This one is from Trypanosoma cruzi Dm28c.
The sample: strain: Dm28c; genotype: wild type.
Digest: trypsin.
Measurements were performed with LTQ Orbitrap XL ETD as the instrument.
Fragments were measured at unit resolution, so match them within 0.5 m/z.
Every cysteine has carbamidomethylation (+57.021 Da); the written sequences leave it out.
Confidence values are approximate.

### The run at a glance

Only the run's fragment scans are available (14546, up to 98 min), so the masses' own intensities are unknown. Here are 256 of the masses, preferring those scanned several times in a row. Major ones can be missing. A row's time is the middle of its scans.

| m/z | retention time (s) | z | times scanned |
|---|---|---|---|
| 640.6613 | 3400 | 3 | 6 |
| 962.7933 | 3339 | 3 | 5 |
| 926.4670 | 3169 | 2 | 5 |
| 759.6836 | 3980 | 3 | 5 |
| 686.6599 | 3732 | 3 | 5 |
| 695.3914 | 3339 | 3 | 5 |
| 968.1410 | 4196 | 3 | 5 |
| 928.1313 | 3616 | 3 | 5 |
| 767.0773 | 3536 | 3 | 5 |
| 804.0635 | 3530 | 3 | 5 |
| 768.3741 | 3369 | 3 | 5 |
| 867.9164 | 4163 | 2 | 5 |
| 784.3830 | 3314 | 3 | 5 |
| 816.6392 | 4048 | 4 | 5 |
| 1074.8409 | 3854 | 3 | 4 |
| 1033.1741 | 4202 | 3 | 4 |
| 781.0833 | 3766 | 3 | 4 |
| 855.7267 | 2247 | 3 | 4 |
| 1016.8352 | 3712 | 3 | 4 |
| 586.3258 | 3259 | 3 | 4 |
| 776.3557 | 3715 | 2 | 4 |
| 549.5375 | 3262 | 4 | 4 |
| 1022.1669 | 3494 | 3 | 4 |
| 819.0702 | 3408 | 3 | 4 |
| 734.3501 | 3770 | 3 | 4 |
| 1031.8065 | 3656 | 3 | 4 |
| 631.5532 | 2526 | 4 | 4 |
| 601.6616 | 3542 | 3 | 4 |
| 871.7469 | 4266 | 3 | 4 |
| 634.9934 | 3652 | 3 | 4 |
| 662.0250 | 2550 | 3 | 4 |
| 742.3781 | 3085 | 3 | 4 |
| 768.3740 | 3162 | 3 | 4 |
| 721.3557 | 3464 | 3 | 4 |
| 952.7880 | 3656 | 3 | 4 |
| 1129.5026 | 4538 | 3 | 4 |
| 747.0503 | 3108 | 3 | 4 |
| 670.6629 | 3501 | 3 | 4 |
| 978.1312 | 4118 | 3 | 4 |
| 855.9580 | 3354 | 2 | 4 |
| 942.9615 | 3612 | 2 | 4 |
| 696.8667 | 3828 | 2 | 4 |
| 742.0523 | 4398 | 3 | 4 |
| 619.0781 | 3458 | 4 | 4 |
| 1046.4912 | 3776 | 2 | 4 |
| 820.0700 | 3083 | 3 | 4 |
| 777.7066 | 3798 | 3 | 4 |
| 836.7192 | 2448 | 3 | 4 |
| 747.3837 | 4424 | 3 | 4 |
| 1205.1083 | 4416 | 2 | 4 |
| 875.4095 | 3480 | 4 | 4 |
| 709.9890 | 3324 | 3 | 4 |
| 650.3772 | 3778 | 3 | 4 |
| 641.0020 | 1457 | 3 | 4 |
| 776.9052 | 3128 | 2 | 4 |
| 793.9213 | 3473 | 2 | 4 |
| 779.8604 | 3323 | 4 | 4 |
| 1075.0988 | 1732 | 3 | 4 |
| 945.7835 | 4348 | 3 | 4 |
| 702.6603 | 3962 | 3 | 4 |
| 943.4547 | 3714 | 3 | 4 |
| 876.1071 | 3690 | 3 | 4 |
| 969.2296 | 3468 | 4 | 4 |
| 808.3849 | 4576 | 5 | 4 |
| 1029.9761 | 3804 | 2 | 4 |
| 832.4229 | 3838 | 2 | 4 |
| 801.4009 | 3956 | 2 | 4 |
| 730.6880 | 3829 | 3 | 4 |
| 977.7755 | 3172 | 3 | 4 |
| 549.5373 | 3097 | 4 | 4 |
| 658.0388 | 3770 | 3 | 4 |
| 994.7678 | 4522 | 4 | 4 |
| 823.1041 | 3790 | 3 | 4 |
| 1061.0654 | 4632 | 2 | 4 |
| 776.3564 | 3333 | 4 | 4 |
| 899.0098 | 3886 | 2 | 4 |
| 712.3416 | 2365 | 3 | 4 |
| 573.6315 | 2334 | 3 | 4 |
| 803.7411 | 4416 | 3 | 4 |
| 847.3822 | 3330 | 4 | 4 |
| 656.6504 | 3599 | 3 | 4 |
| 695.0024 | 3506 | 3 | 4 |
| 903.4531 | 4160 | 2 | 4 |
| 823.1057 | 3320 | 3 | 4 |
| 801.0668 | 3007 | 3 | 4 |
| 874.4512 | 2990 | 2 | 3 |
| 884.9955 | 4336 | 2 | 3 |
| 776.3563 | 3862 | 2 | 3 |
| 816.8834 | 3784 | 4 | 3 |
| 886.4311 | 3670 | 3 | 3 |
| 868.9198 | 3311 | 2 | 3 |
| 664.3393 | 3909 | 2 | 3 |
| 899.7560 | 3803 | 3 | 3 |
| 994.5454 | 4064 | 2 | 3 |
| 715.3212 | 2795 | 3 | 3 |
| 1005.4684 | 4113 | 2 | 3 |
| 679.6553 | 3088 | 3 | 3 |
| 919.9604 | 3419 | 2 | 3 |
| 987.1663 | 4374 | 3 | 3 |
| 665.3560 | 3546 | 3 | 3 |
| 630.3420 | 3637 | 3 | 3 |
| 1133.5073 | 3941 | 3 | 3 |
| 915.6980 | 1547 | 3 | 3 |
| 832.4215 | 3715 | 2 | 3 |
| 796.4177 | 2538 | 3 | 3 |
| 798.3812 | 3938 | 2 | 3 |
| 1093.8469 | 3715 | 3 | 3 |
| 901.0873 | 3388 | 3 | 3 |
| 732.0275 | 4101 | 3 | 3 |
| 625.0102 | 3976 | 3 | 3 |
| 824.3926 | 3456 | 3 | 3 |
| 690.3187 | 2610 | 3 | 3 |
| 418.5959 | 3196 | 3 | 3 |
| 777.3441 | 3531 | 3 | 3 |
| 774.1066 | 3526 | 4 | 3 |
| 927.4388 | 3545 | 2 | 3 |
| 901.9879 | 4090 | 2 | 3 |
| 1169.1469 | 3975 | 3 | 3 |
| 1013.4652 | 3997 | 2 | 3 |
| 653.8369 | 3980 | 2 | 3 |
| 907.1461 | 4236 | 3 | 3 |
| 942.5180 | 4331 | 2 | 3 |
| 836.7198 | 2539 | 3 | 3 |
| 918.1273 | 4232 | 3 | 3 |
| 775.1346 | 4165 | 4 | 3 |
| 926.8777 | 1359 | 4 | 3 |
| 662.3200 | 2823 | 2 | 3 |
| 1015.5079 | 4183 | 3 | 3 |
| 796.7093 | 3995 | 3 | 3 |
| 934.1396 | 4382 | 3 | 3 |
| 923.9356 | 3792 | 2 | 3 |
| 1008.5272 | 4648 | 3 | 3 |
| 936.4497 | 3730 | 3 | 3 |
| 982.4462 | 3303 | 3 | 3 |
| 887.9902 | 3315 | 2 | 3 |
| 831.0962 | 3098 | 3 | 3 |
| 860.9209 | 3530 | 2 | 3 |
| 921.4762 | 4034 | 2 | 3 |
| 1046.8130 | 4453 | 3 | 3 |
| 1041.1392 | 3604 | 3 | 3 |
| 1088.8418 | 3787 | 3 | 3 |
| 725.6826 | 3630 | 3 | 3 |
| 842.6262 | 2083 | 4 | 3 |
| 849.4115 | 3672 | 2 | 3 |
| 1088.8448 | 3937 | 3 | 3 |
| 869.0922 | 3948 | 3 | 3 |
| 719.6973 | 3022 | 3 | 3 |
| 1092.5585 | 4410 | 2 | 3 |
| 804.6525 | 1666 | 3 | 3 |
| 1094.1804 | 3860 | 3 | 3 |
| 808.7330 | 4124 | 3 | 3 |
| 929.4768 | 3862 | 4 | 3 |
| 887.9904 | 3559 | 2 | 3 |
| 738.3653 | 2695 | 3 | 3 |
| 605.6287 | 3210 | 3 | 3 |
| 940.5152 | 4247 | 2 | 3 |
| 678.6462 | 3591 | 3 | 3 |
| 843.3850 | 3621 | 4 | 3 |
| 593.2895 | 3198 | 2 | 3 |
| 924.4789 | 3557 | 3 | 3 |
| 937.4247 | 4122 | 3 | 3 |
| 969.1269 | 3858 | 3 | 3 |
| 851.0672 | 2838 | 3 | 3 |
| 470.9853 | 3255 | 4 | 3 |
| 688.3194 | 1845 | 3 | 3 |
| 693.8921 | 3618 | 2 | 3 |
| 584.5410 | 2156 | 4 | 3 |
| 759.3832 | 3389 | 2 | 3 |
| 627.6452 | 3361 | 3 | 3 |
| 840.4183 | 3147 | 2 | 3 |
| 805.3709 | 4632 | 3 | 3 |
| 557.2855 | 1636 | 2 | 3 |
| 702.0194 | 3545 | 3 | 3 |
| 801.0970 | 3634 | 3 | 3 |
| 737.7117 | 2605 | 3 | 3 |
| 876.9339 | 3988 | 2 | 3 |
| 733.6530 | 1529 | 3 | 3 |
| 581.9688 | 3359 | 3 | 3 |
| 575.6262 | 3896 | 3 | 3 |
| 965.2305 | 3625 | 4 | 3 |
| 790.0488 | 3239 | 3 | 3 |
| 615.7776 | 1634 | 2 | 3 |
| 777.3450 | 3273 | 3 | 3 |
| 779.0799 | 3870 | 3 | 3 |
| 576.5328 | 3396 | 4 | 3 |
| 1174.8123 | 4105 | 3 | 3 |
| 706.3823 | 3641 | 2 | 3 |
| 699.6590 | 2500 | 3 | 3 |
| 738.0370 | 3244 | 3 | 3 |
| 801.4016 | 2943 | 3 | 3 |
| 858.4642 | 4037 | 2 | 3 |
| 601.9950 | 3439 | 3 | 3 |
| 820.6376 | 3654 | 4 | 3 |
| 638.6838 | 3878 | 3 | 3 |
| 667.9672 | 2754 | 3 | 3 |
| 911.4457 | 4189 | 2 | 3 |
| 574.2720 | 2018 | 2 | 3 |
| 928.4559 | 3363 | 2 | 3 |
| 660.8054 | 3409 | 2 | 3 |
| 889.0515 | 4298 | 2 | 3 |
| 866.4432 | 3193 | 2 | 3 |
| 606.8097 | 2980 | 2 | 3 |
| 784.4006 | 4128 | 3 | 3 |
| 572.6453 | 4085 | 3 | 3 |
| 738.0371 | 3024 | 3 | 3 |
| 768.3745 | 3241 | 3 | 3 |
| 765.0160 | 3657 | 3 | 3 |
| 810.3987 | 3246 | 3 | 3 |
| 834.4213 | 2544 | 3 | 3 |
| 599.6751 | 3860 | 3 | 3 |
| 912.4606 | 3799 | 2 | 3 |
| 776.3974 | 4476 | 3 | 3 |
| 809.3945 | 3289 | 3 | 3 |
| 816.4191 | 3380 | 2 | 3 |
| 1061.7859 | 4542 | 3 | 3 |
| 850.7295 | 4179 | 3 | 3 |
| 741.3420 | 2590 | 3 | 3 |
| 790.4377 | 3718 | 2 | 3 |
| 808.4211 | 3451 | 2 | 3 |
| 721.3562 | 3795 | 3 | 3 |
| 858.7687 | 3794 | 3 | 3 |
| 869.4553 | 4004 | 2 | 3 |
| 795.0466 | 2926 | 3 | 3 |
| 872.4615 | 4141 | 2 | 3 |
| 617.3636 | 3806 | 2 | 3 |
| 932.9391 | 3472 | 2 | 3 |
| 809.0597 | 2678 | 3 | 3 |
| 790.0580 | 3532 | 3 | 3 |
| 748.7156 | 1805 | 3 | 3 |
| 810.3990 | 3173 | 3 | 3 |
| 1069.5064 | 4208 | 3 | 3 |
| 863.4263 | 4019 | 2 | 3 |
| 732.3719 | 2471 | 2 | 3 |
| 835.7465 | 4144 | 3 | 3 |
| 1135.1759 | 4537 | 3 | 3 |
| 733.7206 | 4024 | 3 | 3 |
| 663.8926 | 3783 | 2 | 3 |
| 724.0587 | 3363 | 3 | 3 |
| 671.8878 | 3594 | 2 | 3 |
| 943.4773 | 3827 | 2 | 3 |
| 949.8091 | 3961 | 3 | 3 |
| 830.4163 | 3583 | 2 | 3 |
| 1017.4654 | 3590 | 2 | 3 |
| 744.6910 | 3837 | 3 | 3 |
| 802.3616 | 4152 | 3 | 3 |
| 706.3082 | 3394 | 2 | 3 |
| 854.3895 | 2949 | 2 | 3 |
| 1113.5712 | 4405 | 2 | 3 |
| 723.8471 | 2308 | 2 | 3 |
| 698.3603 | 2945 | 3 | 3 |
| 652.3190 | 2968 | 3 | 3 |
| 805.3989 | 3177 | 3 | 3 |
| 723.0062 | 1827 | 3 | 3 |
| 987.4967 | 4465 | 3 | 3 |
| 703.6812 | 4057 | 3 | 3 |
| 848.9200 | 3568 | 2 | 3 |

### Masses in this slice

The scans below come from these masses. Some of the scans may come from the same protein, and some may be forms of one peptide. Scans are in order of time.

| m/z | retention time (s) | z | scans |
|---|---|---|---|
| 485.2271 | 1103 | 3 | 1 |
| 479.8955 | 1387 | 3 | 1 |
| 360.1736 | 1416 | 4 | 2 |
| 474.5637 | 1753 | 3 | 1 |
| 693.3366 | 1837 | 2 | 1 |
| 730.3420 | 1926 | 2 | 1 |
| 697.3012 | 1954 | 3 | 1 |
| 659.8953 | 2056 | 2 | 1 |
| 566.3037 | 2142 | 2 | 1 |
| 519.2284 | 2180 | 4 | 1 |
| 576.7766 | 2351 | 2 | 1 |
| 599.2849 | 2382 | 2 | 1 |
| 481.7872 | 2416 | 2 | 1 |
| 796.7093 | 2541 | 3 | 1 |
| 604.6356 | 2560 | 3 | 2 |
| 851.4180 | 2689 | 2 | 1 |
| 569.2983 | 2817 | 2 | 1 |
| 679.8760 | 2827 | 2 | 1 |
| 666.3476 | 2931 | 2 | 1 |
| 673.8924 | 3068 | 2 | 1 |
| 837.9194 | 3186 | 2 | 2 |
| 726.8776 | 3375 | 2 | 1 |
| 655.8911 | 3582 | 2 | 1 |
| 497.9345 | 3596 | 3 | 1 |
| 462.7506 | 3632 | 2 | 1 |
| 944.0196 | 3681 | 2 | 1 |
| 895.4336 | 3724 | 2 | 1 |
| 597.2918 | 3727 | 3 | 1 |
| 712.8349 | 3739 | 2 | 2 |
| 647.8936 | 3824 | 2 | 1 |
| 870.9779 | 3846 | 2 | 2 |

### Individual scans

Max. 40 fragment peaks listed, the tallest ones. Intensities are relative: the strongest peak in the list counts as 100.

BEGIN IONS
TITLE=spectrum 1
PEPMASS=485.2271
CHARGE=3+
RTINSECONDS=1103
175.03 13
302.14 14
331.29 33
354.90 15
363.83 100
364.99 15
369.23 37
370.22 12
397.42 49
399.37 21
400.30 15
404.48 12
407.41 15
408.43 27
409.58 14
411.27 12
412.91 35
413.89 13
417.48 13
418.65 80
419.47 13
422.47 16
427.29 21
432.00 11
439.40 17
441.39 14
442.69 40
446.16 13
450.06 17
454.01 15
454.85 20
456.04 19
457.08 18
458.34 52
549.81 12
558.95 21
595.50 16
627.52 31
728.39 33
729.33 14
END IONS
Annotation:
y1: 175.03
y6^2+: 363.83
y3: 369.23
y3 M+1: 370.22
y10^3+: 418.65
y9^2+: 558.95
y10^2+: 627.52
b6: 728.39
b6 M+1: 729.33
Proposed peptides:
* SLHEM[+15.9949]NPM[+15.9949]LGHR (98%)
Protein: Pyruvate, phosphate dikinase (C3747_44g137, A0A2V2WXN9)

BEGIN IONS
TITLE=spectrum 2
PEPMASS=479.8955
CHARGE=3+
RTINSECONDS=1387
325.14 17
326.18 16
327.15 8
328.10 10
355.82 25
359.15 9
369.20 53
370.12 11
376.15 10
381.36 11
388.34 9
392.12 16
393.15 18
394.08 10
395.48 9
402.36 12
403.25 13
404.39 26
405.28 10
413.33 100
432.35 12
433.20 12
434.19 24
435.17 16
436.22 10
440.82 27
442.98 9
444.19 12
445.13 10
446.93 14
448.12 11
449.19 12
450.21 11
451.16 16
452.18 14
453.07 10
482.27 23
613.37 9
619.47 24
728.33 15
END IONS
Relative to scan 1, this peptide measures about 15.99 Da lighter. The peaks in common include that scan's b6 and y3. Moved by the same mass, divided by the ion's charge: scan 1's y10^2+ to 619.47.
Annotation:
y6^2+ or b6-H2O^2+: 355.82
y3: 369.20
y3 M+1: 370.12
b4-H2O: 449.19
y4: 482.27
y5: 613.37
y10^2+: 619.47
b6: 728.33
Proposed peptides:
* SLHEM[+15.9949]NPMLGHR (90%)
Protein: Pyruvate, phosphate dikinase (C3747_44g137, A0A2V2WXN9)

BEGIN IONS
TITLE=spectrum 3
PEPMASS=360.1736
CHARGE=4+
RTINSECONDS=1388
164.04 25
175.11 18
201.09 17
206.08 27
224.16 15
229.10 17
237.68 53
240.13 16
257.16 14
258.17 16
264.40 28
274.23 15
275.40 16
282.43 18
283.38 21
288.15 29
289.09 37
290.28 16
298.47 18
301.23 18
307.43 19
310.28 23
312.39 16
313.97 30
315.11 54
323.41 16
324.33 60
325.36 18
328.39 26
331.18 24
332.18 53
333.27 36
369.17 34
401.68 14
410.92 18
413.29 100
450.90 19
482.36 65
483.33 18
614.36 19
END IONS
Annotation:
y1: 175.11
b2: 201.09
y6^3+: 237.68
a3: 310.28
y2: 312.39
y3: 369.17
y4: 482.36
y4 M+1: 483.33
b5: 614.36
Proposed peptides:
* SLHEM[+15.9949]NPMLGHR (80%)
* SLHEMNPM[+15.9949]LGHR (15%)
Positional isomers that this scan does not fully resolve.
Protein: Pyruvate, phosphate dikinase (C3747_44g137, A0A2V2WXN9)

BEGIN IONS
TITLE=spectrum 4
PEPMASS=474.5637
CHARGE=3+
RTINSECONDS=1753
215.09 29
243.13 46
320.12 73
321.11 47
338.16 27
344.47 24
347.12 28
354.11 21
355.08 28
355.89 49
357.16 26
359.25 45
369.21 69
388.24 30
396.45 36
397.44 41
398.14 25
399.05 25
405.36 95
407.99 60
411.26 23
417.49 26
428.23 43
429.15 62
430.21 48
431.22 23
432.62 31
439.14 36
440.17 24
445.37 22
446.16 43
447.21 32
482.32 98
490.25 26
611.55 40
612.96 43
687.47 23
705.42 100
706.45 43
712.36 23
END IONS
Against scan 2, this peptide measures about 16.00 Da lighter. Shared peaks include that scan's y3 and y4. Shifted by that mass, divided by the ion's charge: scan 2's b6 to 712.36, y10^2+ to 611.55.
Annotation:
b3: 338.16
y6^2+: 355.89
y3: 369.21
b7^2+: 405.36
y10^3+: 407.99
y4: 482.32
y10^2+: 611.55
b6: 712.36
Proposed peptides:
* SLHEMNPMLGHR (99%)
Protein: Pyruvate, phosphate dikinase (C3747_44g137, A0A2V2WXN9)

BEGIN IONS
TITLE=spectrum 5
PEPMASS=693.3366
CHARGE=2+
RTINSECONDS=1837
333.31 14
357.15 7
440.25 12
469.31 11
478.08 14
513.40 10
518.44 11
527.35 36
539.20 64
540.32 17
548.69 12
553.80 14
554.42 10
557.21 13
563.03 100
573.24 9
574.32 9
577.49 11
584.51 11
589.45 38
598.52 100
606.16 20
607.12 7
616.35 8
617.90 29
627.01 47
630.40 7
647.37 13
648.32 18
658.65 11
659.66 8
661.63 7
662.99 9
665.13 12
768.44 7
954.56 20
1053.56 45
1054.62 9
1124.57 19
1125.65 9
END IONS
Annotation:
y4: 333.31
b4: 440.25
b11^2+: 527.35
b5: 539.20
b5 M+1: 540.32
b12^2+: 563.03
b13^2+: 598.52
b14^2+: 627.01
b8: 768.44
b10: 954.56
b11: 1053.56
b11 M+1: 1054.62
b12: 1124.57
b12 M+1: 1125.65
Proposed peptides:
* RPADVGTADAVAAGD (99%)
Protein: Uncharacterized protein (TCDM_00466, V5BS76)

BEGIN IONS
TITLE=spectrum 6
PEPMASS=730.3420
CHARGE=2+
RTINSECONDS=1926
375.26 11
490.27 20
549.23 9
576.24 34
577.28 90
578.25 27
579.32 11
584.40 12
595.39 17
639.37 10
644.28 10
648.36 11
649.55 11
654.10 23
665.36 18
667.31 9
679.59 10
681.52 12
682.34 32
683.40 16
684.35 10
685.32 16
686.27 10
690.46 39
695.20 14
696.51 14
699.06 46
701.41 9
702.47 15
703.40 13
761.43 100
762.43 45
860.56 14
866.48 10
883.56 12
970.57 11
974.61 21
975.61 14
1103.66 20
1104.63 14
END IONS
Annotation:
y3: 375.26
y4: 490.27
y5: 577.28
y5 M+1: 578.25
b7-NH3: 682.34
b7-NH3 M+1: 683.40
y6: 690.46
y7: 761.43
y7 M+1: 762.43
y8: 860.56
b9-NH3: 866.48
b9: 883.56
b10: 970.57
y9: 974.61
y9 M+1: 975.61
y10: 1103.66
y10 M+1: 1104.63
Proposed peptides:
* GNNAENVALSDAER (99%)
Protein: Uncharacterized protein (TCDM_00466, V5BS76)

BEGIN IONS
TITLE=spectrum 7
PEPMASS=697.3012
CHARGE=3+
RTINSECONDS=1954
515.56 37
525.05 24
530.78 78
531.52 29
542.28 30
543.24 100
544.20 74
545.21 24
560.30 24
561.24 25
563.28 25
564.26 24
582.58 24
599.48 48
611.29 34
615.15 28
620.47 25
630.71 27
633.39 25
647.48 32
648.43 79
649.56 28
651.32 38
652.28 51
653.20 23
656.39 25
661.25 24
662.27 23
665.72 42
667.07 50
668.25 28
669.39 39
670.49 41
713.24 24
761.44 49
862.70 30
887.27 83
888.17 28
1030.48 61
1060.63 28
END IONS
Annotation:
y9^2+: 530.78
b12^2+: 615.15
y5: 648.43
y5 M+1: 649.56
b13-H2O^2+: 656.39
b13^2+: 665.72
y6: 761.44
y7: 862.70
y16^2+: 887.27
b10: 1030.48
y9: 1060.63
Proposed peptides:
* M[+15.9949]GICGEHGGDPTTIGFCHK (90%)
Protein: Pyruvate, phosphate dikinase (C3747_44g137, A0A2V2WXN9)

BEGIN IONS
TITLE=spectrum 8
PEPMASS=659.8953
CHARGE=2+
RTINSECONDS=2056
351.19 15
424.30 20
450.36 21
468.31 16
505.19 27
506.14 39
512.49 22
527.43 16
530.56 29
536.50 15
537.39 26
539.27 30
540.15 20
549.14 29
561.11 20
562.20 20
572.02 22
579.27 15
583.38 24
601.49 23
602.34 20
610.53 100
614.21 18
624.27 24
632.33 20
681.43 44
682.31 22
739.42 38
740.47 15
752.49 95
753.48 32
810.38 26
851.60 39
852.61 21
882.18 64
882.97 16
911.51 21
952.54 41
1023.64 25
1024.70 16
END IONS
Annotation:
b5-H2O: 450.36
b5: 468.31
y11^2+: 512.49
b12^2+: 530.56
y5: 539.27
y12^2+: 562.20
y6 or y13^2+: 610.53
y7: 681.43
y7 M+1: 682.31
y8: 752.49
y8 M+1: 753.48
y9: 851.60
y9 M+1: 852.61
y10: 952.54
y11: 1023.64
y11 M+1: 1024.70
Proposed peptides:
* VPVATVAAAHAALK (99%)
Protein: Pyruvate, phosphate dikinase (C3747_44g137, A0A2V2WXN9)

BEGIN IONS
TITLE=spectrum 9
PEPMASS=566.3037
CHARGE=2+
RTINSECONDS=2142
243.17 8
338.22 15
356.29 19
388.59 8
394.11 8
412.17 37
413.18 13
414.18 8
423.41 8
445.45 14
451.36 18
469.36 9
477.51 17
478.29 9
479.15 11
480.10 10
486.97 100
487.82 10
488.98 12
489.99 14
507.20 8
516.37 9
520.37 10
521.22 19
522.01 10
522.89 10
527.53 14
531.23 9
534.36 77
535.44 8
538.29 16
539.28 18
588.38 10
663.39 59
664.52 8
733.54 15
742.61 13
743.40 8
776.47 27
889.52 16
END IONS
Annotation:
b2: 243.17
b3-H2O: 338.22
b3: 356.29
y8^2+: 445.45
b4-H2O: 451.36
b4: 469.36
y5-H2O: 516.37
y5: 534.36
y5 M+1: 535.44
y6: 663.39
y6 M+1: 664.52
b7: 742.61
y7: 776.47
y8: 889.52
Proposed peptides:
* EILLEGSTNR (99%)
Protein: Retrotransposon hot spot (RHS) protein (TCDM_02054, V5BNA2)

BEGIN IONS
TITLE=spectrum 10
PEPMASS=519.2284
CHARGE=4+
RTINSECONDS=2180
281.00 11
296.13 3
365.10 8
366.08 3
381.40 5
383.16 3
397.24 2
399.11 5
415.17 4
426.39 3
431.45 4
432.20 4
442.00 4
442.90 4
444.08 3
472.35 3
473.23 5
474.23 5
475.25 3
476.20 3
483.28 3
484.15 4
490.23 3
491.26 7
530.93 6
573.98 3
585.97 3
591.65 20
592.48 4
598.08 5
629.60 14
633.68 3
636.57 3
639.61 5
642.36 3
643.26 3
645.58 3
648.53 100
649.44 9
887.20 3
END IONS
Annotation:
y3-H2O: 426.39
y9^2+: 530.93
y4: 591.65
y4 M+1: 592.48
y17^3+: 629.60
y12^2+: 645.58
y5 or b6: 648.53
Proposed peptides:
* MGICGEHGGDPTTIGFCHK (99%)
Protein: Pyruvate, phosphate dikinase (C3747_44g137, A0A2V2WXN9)

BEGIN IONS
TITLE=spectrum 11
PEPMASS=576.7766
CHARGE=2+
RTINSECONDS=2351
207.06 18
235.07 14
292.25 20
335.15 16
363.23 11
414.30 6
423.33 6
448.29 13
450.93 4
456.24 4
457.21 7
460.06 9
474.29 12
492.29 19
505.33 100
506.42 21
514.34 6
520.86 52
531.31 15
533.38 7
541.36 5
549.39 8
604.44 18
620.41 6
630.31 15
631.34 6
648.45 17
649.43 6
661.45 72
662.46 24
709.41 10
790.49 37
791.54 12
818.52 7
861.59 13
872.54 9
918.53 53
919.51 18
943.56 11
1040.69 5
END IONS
Annotation:
a2: 207.06
b2: 235.07
b3: 292.25
y2: 335.15
b4: 363.23
y3: 448.29
y9-H2O^2+: 450.93
y9^2+: 460.06
b5-H2O: 474.29
b5: 492.29
y4: 505.33
y4 M+1: 506.42
b6-H2O: 531.31
y10^2+: 533.38
b6: 549.39
y5: 604.44
a7: 620.41
b7-H2O: 630.31
b7-H2O M+1: 631.34
b7: 648.45
b7 M+1: 649.43
y6: 661.45
y6 M+1: 662.46
y7: 790.49
y7 M+1: 791.54
b9: 818.52
y8: 861.59
y9: 918.53
y9 M+1: 919.51
Proposed peptides:
* SFGAEGVGLCR (99%)
Protein: Pyruvate, phosphate dikinase (C3747_44g137, A0A2V2WXN9)

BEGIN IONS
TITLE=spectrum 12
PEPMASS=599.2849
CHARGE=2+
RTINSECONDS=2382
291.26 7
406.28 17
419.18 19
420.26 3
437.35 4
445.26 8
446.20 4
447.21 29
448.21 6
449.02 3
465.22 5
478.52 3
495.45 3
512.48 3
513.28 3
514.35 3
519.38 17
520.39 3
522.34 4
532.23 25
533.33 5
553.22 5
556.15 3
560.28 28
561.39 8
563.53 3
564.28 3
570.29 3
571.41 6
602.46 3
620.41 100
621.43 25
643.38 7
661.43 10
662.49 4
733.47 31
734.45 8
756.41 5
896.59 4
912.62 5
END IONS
Annotation:
y3: 291.26
y4: 406.28
b4-H2O: 447.21
b4: 465.22
y5: 519.38
y5 M+1: 520.39
b5-H2O: 560.28
b5-H2O M+1: 561.39
y6-H2O: 602.46
y6: 620.41
y6 M+1: 621.43
b6-H2O: 661.43
b6-H2O M+1: 662.49
y7: 733.47
y7 M+1: 734.45
y8: 896.59
Proposed peptides:
* EGDYITLDGSK (99%)
Protein: Pyruvate, phosphate dikinase (C3747_44g137, A0A2V2WXN9)

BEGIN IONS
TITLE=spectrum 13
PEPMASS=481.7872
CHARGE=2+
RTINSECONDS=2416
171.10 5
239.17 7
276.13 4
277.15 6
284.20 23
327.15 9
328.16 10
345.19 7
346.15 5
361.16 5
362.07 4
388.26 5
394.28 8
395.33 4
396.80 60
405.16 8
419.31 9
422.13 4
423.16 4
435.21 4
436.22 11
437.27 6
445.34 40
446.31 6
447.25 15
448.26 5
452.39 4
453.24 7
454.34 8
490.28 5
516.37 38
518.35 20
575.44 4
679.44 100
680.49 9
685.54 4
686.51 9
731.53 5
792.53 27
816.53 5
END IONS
Annotation:
b2: 171.10
b3: 284.20
y3: 388.26
y7^2+: 396.80
a4: 419.31
y4: 445.34
y4 M+1: 446.31
b4: 447.25
b4 M+1: 448.26
y5: 516.37
b5: 518.35
b6: 575.44
y6: 679.44
y6 M+1: 680.49
b7-H2O: 685.54
b7-NH3: 686.51
y7: 792.53
b8: 816.53
Proposed peptides:
* GLIYAGQLK (99%)
Protein: Pyruvate, phosphate dikinase (C3747_44g137, A0A2V2WXN9)

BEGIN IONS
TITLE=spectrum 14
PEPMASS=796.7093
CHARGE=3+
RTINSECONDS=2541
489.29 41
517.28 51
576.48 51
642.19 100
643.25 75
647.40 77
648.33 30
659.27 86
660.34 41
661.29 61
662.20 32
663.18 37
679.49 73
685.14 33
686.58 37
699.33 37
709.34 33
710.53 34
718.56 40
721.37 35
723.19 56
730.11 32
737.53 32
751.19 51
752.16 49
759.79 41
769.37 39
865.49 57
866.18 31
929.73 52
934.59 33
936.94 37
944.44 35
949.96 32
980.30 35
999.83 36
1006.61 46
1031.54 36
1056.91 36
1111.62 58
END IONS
Annotation:
y5: 517.28
y7: 659.27
y7 M+1: 660.34
y14^2+: 679.49
y15^2+: 723.19
b18^2+: 865.49
y19^2+: 929.73
b10: 944.44
y20^2+ or b21^2+: 980.30
b11: 1031.54
Proposed peptides:
* AAEGTTLNDASPSTADNLAASADPK (90%)
Protein: Uncharacterized protein (TCDM_00466, V5BS76)

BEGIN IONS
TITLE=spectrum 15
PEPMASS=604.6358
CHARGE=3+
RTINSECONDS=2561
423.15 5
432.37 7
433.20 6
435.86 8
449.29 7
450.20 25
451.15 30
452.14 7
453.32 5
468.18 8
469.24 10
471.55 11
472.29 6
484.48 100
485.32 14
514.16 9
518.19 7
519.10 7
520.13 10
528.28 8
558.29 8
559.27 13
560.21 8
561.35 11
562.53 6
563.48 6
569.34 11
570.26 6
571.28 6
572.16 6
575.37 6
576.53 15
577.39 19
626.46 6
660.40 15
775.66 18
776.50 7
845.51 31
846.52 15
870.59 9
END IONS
Annotation:
y3: 432.37
y7^2+: 435.86
y8^2+: 484.48
y9^2+: 520.13
y4: 561.35
b11^2+: 626.46
y5: 660.40
y13^2+: 775.66
b7: 845.51
b7 M+1: 846.52
y7: 870.59
Proposed peptides:
* DFPREEAPPIVEEQR (99%)
Protein: Retrotransposon hot spot (RHS) protein (TCDM_02054, V5BNA2)

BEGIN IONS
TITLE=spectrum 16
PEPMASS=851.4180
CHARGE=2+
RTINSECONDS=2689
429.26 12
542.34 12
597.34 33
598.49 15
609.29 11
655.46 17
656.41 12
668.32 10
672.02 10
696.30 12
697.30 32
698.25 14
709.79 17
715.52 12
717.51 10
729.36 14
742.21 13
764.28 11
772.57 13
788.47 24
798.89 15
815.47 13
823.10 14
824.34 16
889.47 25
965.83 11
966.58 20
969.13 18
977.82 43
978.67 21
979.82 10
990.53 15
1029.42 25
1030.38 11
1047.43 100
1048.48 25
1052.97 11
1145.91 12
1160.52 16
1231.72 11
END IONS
Annotation:
b5: 542.34
b6: 655.46
y8: 788.47
y9: 889.47
y10: 990.53
b10 or y11-H2O: 1029.42
y11: 1047.43
y11 M+1: 1048.48
y12: 1160.52
y13: 1231.72
Proposed peptides:
* LLDEALGTTDDAASGPR (90%)
Protein: Uncharacterized protein (TCDM_09575, V5D5I6)

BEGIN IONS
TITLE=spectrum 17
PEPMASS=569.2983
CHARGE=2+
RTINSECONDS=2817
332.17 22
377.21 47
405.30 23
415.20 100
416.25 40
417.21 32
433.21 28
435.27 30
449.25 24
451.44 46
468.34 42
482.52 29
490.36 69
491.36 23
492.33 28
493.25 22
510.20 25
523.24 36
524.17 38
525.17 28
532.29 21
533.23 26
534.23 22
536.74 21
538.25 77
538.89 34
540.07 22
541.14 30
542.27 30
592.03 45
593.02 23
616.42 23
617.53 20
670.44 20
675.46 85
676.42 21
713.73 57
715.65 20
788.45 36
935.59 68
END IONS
Annotation:
b3-H2O: 332.17
y3: 377.21
a4: 435.27
y8^2+: 468.34
y4: 490.36
y4 M+1: 491.36
y6: 675.46
y6 M+1: 676.42
y7: 788.45
y8: 935.59
Proposed peptides:
* TTFLNAISDR (99%)
Protein: ABC transporter (TCDM_08166, V5D8T8)

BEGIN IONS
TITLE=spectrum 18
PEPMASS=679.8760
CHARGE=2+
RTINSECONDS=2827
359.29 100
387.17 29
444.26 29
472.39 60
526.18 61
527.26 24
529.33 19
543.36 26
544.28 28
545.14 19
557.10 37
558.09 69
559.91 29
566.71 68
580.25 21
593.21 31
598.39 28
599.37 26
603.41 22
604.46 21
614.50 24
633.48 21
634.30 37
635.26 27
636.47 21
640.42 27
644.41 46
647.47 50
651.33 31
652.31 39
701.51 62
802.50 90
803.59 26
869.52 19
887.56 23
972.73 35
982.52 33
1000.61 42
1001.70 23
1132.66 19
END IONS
Annotation:
y3 or a3: 359.29
b3: 387.17
b4: 444.26
y4: 472.39
a5: 529.33
y5: 543.36
y11^2+: 566.71
y12-H2O^2+: 614.50
b6-H2O: 640.42
y6: 644.41
y7: 701.51
y8: 802.50
y8 M+1: 803.59
b9-H2O: 869.52
b9: 887.56
y10: 972.73
b10: 1000.61
b10 M+1: 1001.70
y11: 1132.66
Proposed peptides:
* ILCGLTGTALPSR (99%)
Protein: ABC transporter (TCDM_08166, V5D8T8)

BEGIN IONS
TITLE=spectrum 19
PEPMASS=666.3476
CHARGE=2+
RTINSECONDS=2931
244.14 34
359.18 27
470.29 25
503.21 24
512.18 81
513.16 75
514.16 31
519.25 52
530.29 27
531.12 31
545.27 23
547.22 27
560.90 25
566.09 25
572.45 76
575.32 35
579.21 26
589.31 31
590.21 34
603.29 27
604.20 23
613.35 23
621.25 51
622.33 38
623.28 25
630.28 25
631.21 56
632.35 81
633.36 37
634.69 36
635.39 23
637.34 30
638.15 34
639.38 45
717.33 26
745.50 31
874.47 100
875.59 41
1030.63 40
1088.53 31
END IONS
Annotation:
y2: 244.14
y3 or b4: 359.18
y4: 519.25
y10^2+: 572.45
y5: 632.35
y5 M+1: 633.36
y6: 745.50
y7: 874.47
y7 M+1: 875.59
y9: 1030.63
b10: 1088.53
Proposed peptides:
* TSIGVELICDPK (99%)
Protein: ABC transporter (TCDM_08166, V5D8T8)

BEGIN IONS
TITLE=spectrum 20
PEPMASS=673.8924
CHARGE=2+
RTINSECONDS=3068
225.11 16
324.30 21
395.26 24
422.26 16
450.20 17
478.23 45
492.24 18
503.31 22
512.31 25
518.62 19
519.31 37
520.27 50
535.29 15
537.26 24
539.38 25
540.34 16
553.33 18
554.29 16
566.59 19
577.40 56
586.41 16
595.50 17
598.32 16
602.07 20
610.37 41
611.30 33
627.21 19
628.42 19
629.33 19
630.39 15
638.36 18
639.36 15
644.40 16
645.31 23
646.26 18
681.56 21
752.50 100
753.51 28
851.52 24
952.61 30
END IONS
Relative to scan 8, the neutral mass is about 27.99 Da heavier. The peaks in common include that scan's y5, y7, y8, y9, y10 and y11^2+.
Annotation:
b2: 225.11
b3: 324.30
b4: 395.26
b5-H2O: 478.23
y11^2+: 512.31
y5: 539.38
b6-H2O: 577.40
b6: 595.50
y6: 610.37
y7: 681.56
y8: 752.50
y8 M+1: 753.51
y9: 851.52
y10: 952.61
Proposed peptides:
* [+27.9949]-VPVATVAAAHAALK (75%)
Protein: Pyruvate, phosphate dikinase (C3747_44g137, A0A2V2WXN9), if the peptide is right

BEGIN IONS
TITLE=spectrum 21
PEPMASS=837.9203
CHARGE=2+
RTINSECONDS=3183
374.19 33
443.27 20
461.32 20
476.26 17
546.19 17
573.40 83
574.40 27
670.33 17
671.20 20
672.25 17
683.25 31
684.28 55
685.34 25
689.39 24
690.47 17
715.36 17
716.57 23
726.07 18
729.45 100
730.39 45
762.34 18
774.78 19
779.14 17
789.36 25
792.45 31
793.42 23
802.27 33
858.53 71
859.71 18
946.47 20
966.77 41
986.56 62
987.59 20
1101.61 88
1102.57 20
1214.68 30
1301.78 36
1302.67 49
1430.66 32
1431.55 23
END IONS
Annotation:
b3: 374.19
b4-H2O: 443.27
b4: 461.32
y5: 573.40
b6: 689.39
y7: 729.45
y7 M+1: 730.39
y14^2+ or a7: 789.36
y8: 858.53
y8 M+1: 859.71
b8: 946.47
y9: 986.56
y9 M+1: 987.59
y10: 1101.61
b10: 1102.57
y11: 1214.68
y12: 1301.78
y13: 1430.66
y13 M+1: 1431.55
Proposed peptides:
* PFESIDQEGVGELVR (99%)
Protein: Pyruvate, phosphate dikinase (C3747_44g137, A0A2V2WXN9)

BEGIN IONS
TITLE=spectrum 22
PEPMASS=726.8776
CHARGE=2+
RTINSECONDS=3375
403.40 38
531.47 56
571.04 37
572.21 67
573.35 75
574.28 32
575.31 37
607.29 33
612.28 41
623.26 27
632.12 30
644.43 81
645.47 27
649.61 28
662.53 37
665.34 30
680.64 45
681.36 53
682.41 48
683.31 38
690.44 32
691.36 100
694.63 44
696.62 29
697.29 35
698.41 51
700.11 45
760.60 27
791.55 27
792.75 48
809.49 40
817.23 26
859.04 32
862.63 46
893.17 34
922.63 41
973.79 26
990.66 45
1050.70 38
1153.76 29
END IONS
Annotation:
y3: 403.40
y4: 531.47
y5: 644.43
b6: 662.53
y6: 791.55
b7: 809.49
y7: 862.63
b8: 922.63
y8: 990.66
b9: 1050.70
y9: 1153.76
Proposed peptides:
* DALYQAFLQQQK (99%)
Protein: Uncharacterized protein (TCDM_09575, V5D5I6)

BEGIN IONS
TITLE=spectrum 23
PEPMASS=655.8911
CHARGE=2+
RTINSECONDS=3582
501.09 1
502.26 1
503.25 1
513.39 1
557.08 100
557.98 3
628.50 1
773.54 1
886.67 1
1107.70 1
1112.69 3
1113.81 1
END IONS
Annotation:
y5: 513.39
y10^2+: 557.08
b10: 1107.70
y10: 1112.69
y10 M+1: 1113.81
Proposed peptides:
* VVPEIM[+15.9949]IPLVGK (90%)
Protein: Pyruvate, phosphate dikinase (C3747_44g137, A0A2V2WXN9)

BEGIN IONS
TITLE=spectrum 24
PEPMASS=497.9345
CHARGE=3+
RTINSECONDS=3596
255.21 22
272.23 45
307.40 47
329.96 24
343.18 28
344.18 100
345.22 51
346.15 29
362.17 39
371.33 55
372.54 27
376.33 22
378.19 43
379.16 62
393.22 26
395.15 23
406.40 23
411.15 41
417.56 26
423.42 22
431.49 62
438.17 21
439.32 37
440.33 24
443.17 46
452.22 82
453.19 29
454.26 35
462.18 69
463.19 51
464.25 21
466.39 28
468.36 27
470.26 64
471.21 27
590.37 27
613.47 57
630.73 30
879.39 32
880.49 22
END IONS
Annotation:
y2-NH3: 255.21
y2: 272.23
y5^2+: 307.40
y3: 371.33
b3: 378.19
y7^2+: 423.42
b8-H2O^2+: 431.49
y8^2+: 452.22
b5: 590.37
y5: 613.47
b8: 879.39
b8 M+1: 880.49
Proposed peptides:
* VDYIVGTMIEVPR (99%)
Protein: Pyruvate, phosphate dikinase (C3747_44g137, A0A2V2WXN9)

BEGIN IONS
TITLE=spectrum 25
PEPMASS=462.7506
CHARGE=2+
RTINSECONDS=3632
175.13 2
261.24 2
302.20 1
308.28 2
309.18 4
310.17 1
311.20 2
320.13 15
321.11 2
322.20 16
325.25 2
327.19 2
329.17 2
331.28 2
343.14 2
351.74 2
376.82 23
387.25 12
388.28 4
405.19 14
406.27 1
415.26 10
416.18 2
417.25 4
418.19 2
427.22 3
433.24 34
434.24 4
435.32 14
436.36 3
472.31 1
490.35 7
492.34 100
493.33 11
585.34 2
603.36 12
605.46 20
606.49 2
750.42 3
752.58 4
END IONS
Annotation:
y1: 175.13
b3-H2O: 302.20
b3: 320.13
y2: 322.20
y6^2+: 376.82
a4: 405.19
b4-H2O: 415.26
b4-H2O M+1: 416.18
y3-H2O: 417.25
b4: 433.24
y3: 435.32
y3 M+1: 436.36
b5-H2O: 472.31
b5: 490.35
y4: 492.34
y4 M+1: 493.33
b6-H2O: 585.34
b6: 603.36
y5: 605.46
y5 M+1: 606.49
b7: 750.42
y6: 752.58
Proposed peptides:
* GDFLGIFR (99%)
Protein: Pyruvate, phosphate dikinase (C3747_44g137, A0A2V2WXN9)

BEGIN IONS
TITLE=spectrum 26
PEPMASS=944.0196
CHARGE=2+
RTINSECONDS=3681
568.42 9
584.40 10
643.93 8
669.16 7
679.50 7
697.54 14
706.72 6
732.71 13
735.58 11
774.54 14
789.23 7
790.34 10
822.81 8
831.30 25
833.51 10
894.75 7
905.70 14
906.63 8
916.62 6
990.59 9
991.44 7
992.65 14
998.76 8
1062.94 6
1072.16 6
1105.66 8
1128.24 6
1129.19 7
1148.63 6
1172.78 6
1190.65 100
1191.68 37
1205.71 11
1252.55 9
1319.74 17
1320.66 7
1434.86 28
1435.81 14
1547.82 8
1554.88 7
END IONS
Annotation:
b5: 568.42
b6-H2O: 679.50
b6: 697.54
y7: 735.58
y15^2+: 774.54
y16^2+: 831.30
y9: 905.70
y9 M+1: 906.63
y10: 992.65
y12-H2O: 1172.78
y12: 1190.65
y12 M+1: 1191.68
y13: 1319.74
y13 M+1: 1320.66
y14: 1434.86
y15: 1547.82
b15: 1554.88
Proposed peptides:
* ILLLDEPTSGLDSVTSVK (99%)
Protein: ABC transporter (TCDM_08166, V5D8T8)

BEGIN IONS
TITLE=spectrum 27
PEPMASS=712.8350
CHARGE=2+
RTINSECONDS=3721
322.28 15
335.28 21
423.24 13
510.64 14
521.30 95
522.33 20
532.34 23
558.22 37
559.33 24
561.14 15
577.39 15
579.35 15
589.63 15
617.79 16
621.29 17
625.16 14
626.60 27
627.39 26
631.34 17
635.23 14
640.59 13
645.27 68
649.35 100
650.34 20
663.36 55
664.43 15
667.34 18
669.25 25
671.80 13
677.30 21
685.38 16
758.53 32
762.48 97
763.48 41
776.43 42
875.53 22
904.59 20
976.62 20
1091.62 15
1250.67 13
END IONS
Annotation:
y2: 335.28
y3: 521.30
y3 M+1: 522.33
b5-H2O: 532.34
y4-H2O: 631.34
b6-H2O: 645.27
y4: 649.35
y4 M+1: 650.34
b6: 663.36
b6 M+1: 664.43
b7-H2O: 758.53
y5: 762.48
y5 M+1: 763.48
b7: 776.43
y6: 875.53
b8: 904.59
y7: 976.62
b10: 1250.67
Proposed peptides:
* GDFETILQWCR (99%)
Protein: Pyruvate, phosphate dikinase (C3747_44g137, A0A2V2WXN9)

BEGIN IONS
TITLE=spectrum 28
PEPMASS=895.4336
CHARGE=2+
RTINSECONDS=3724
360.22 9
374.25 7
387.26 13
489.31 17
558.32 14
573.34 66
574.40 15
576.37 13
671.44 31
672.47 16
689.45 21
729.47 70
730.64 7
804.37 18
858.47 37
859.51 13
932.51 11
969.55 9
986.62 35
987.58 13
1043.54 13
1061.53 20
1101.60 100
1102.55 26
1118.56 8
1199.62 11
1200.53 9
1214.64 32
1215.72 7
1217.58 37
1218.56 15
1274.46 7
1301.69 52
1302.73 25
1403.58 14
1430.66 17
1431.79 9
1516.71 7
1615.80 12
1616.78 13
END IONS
Relative to scan 21, the neutral mass is about 115.03 Da heavier. Recurring here: scan 21's y5, y7, y8, y9, y10, y11, y12 and y13. Moved by the same mass: scan 21's b3 to 489.31 (b4 here), b4 to 576.37 (b5 here), b6 to 804.37 (b7 here), b8 to 1061.53 (b9 here), b10 to 1217.58 (b11 here).
Annotation:
b3: 360.22
y3: 387.26
b4: 489.31
b5-H2O: 558.32
y5: 573.34
y5 M+1: 574.40
b5: 576.37
b6-H2O: 671.44
y6: 672.47
b6: 689.45
y7: 729.47
y7 M+1: 730.64
b7: 804.37
y8: 858.47
y8 M+1: 859.51
b8: 932.51
y9-NH3: 969.55
y9: 986.62
y9 M+1: 987.58
b9-H2O: 1043.54
b9: 1061.53
y10: 1101.60
y10 M+1: 1102.55
b10: 1118.56
b11-H2O: 1199.62
y11: 1214.64
y11 M+1: 1215.72
b11: 1217.58
b11 M+1: 1218.56
b12: 1274.46
y12: 1301.69
y12 M+1: 1302.73
b13: 1403.58
y13: 1430.66
y13 M+1: 1431.79
b14: 1516.71
b15: 1615.80
b15 M+1: 1616.78
Proposed peptides:
* DPFESIDQEGVGELVR (99%)
Protein: Pyruvate, phosphate dikinase (C3747_44g137, A0A2V2WXN9)

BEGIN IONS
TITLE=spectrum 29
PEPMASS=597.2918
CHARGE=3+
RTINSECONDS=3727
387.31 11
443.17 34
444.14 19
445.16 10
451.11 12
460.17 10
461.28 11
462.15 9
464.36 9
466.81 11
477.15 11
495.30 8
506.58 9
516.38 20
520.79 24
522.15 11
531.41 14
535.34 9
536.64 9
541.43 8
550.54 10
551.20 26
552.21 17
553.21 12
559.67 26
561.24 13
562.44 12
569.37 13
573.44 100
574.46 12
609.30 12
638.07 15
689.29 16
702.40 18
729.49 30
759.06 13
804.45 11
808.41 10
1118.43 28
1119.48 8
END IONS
The same neutral mass as scan 28, at another charge and at about the same time. The peaks in common include that scan's b6, b7, b10, y3, y5 and y7.
Annotation:
y3: 387.31
a4: 461.28
b8^2+: 466.81
y4: 516.38
b9^2+: 531.41
y5: 573.44
y5 M+1: 574.46
b11^2+: 609.30
b12^2+: 638.07
b6: 689.29
b13^2+: 702.40
y7: 729.49
b14^2+: 759.06
b7: 804.45
b15^2+: 808.41
b10: 1118.43
b10 M+1: 1119.48
Proposed peptides:
* DPFESIDQEGVGELVR (90%)
Protein: Pyruvate, phosphate dikinase (C3747_44g137, A0A2V2WXN9)

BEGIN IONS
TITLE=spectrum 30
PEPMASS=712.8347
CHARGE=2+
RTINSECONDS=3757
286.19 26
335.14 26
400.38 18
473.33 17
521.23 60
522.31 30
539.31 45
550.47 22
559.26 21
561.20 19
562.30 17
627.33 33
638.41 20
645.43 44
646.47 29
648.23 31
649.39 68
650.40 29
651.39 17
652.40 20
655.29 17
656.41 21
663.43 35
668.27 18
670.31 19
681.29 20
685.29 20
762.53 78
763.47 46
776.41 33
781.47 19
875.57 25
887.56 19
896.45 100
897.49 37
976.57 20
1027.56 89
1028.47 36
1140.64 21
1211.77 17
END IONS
Same precursor as scan 27. The peaks in common include that scan's b6, b7, y2, y3, y4, y5, y6 and y7.
Annotation:
y2: 335.14
y3: 521.23
b5: 550.47
b6-H2O: 645.43
y4: 649.39
y4 M+1: 650.40
b6: 663.43
y5: 762.53
y5 M+1: 763.47
b7: 776.41
y6: 875.57
b8-NH3: 887.56
y7: 976.57
Proposed peptides:
* GDFETILQWCR (99%)
Protein: Pyruvate, phosphate dikinase (C3747_44g137, A0A2V2WXN9)

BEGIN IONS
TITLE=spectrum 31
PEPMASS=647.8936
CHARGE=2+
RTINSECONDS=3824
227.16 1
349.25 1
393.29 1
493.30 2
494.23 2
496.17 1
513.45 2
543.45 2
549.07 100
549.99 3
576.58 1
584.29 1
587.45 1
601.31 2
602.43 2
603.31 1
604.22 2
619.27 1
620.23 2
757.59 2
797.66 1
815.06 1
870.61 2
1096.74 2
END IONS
Annotation:
y5: 513.45
y10^2+: 549.07
y7: 757.59
Proposed peptides:
* VVPEIMIPLVGK (90%)
Protein: Pyruvate, phosphate dikinase (C3747_44g137, A0A2V2WXN9)

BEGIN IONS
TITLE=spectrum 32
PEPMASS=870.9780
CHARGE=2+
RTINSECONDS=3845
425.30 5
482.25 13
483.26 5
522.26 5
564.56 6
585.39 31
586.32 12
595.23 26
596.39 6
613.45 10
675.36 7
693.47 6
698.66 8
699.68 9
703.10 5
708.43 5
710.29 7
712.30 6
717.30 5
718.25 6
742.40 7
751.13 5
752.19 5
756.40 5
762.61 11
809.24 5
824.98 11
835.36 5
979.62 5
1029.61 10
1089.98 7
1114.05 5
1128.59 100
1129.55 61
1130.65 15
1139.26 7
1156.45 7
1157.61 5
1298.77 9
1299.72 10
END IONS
Annotation:
b4-H2O: 425.30
b5-H2O: 482.25
b5-H2O M+1: 483.26
a6: 585.39
b6-H2O: 595.23
b6-H2O M+1: 596.39
b6: 613.45
y7: 675.36
y15^2+: 699.68
b7: 710.29
y8: 762.61
b10: 979.62
y12: 1128.59
y12 M+1: 1129.55
y14: 1298.77
Proposed peptides:
* ETIVGIPGLVSGLSGGER (90%)
Protein: ABC transporter (TCDM_08166, V5D8T8)

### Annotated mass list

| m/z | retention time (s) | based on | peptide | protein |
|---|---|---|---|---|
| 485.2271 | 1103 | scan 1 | SLHEM[+15.9949]NPM[+15.9949]LGHR | Pyruvate, phosphate dikinase (A0A2V2WXN9) |
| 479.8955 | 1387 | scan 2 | SLHEM[+15.9949]NPMLGHR | Pyruvate, phosphate dikinase (A0A2V2WXN9) |
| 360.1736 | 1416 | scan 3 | SLHEM[+15.9949]NPMLGHR (site uncertain) | Pyruvate, phosphate dikinase (A0A2V2WXN9) |
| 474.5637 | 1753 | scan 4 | SLHEMNPMLGHR | Pyruvate, phosphate dikinase (A0A2V2WXN9) |
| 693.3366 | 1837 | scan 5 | RPADVGTADAVAAGD | Uncharacterized protein (V5BS76) |
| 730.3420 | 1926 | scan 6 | GNNAENVALSDAER | Uncharacterized protein (V5BS76) |
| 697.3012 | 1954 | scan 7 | M[+15.9949]GICGEHGGDPTTIGFCHK | Pyruvate, phosphate dikinase (A0A2V2WXN9) |
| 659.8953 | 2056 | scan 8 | VPVATVAAAHAALK | Pyruvate, phosphate dikinase (A0A2V2WXN9) |
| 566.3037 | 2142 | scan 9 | EILLEGSTNR | Retrotransposon hot spot (RHS) protein (V5BNA2) |
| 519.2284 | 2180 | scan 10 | MGICGEHGGDPTTIGFCHK | Pyruvate, phosphate dikinase (A0A2V2WXN9) |
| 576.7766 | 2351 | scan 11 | SFGAEGVGLCR | Pyruvate, phosphate dikinase (A0A2V2WXN9) |
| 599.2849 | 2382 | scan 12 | EGDYITLDGSK | Pyruvate, phosphate dikinase (A0A2V2WXN9) |
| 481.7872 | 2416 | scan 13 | GLIYAGQLK | Pyruvate, phosphate dikinase (A0A2V2WXN9) |
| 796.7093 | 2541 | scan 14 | AAEGTTLNDASPSTADNLAASADPK | Uncharacterized protein (V5BS76) |
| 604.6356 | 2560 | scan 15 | DFPREEAPPIVEEQR | Retrotransposon hot spot (RHS) protein (V5BNA2) |
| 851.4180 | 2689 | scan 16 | LLDEALGTTDDAASGPR | Uncharacterized protein (V5D5I6) |
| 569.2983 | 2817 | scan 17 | TTFLNAISDR | ABC transporter (V5D8T8) |
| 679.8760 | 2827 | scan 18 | ILCGLTGTALPSR | ABC transporter (V5D8T8) |
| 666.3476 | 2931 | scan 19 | TSIGVELICDPK | ABC transporter (V5D8T8) |
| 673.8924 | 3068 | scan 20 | [+27.9949]-VPVATVAAAHAALK (uncertain) | Pyruvate, phosphate dikinase (A0A2V2WXN9), if the peptide is right |
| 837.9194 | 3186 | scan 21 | PFESIDQEGVGELVR | Pyruvate, phosphate dikinase (A0A2V2WXN9) |
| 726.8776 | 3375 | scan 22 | DALYQAFLQQQK | Uncharacterized protein (V5D5I6) |
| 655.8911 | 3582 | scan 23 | VVPEIM[+15.9949]IPLVGK | Pyruvate, phosphate dikinase (A0A2V2WXN9) |
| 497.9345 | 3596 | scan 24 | VDYIVGTMIEVPR | Pyruvate, phosphate dikinase (A0A2V2WXN9) |
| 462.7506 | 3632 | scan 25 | GDFLGIFR | Pyruvate, phosphate dikinase (A0A2V2WXN9) |
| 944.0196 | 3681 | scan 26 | ILLLDEPTSGLDSVTSVK | ABC transporter (V5D8T8) |
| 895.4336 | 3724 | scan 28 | DPFESIDQEGVGELVR | Pyruvate, phosphate dikinase (A0A2V2WXN9) |
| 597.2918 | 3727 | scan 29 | DPFESIDQEGVGELVR | Pyruvate, phosphate dikinase (A0A2V2WXN9) |
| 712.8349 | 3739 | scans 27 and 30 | GDFETILQWCR | Pyruvate, phosphate dikinase (A0A2V2WXN9) |
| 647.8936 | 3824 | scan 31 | VVPEIMIPLVGK | Pyruvate, phosphate dikinase (A0A2V2WXN9) |
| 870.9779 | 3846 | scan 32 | ETIVGIPGLVSGLSGGER | ABC transporter (V5D8T8) |

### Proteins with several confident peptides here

- Scans 1, 2, 3, 4, 7, 8, 10, 11, 12, 13, 21, 23, 24, 25, 27, 28, 29, 30 and 31: 12 peptides of Pyruvate, phosphate dikinase (C3747_44g137, A0A2V2WXN9). These scans cover residues 518-537, 545-555, 577-587, 626-633, 680-691, 724-735, 761-773, 823-838, 853-871 and 884-897 of its 913 residues. Scan 20 may belong here too.
- Scans 5, 6 and 14: 3 peptides of Uncharacterized protein (TCDM_00466, V5BS76). These scans cover residues 314-338, 343-356 and 408-422 of its 422 residues.
- Scans 9 and 15: 2 peptides of Retrotransposon hot spot (RHS) protein (TCDM_02054, V5BNA2). These scans cover residues 114-123 and 811-825 of its 830 residues.
- Scans 16 and 22: 2 peptides of Uncharacterized protein (TCDM_09575, V5D5I6). These scans cover residues 582-598 and 689-700 of its 1554 residues.
- Scans 17, 18, 19, 26 and 32: 5 peptides of ABC transporter (TCDM_08166, V5D8T8). These scans cover residues 88-100, 113-122, 202-219 and 222-251 of its 665 residues.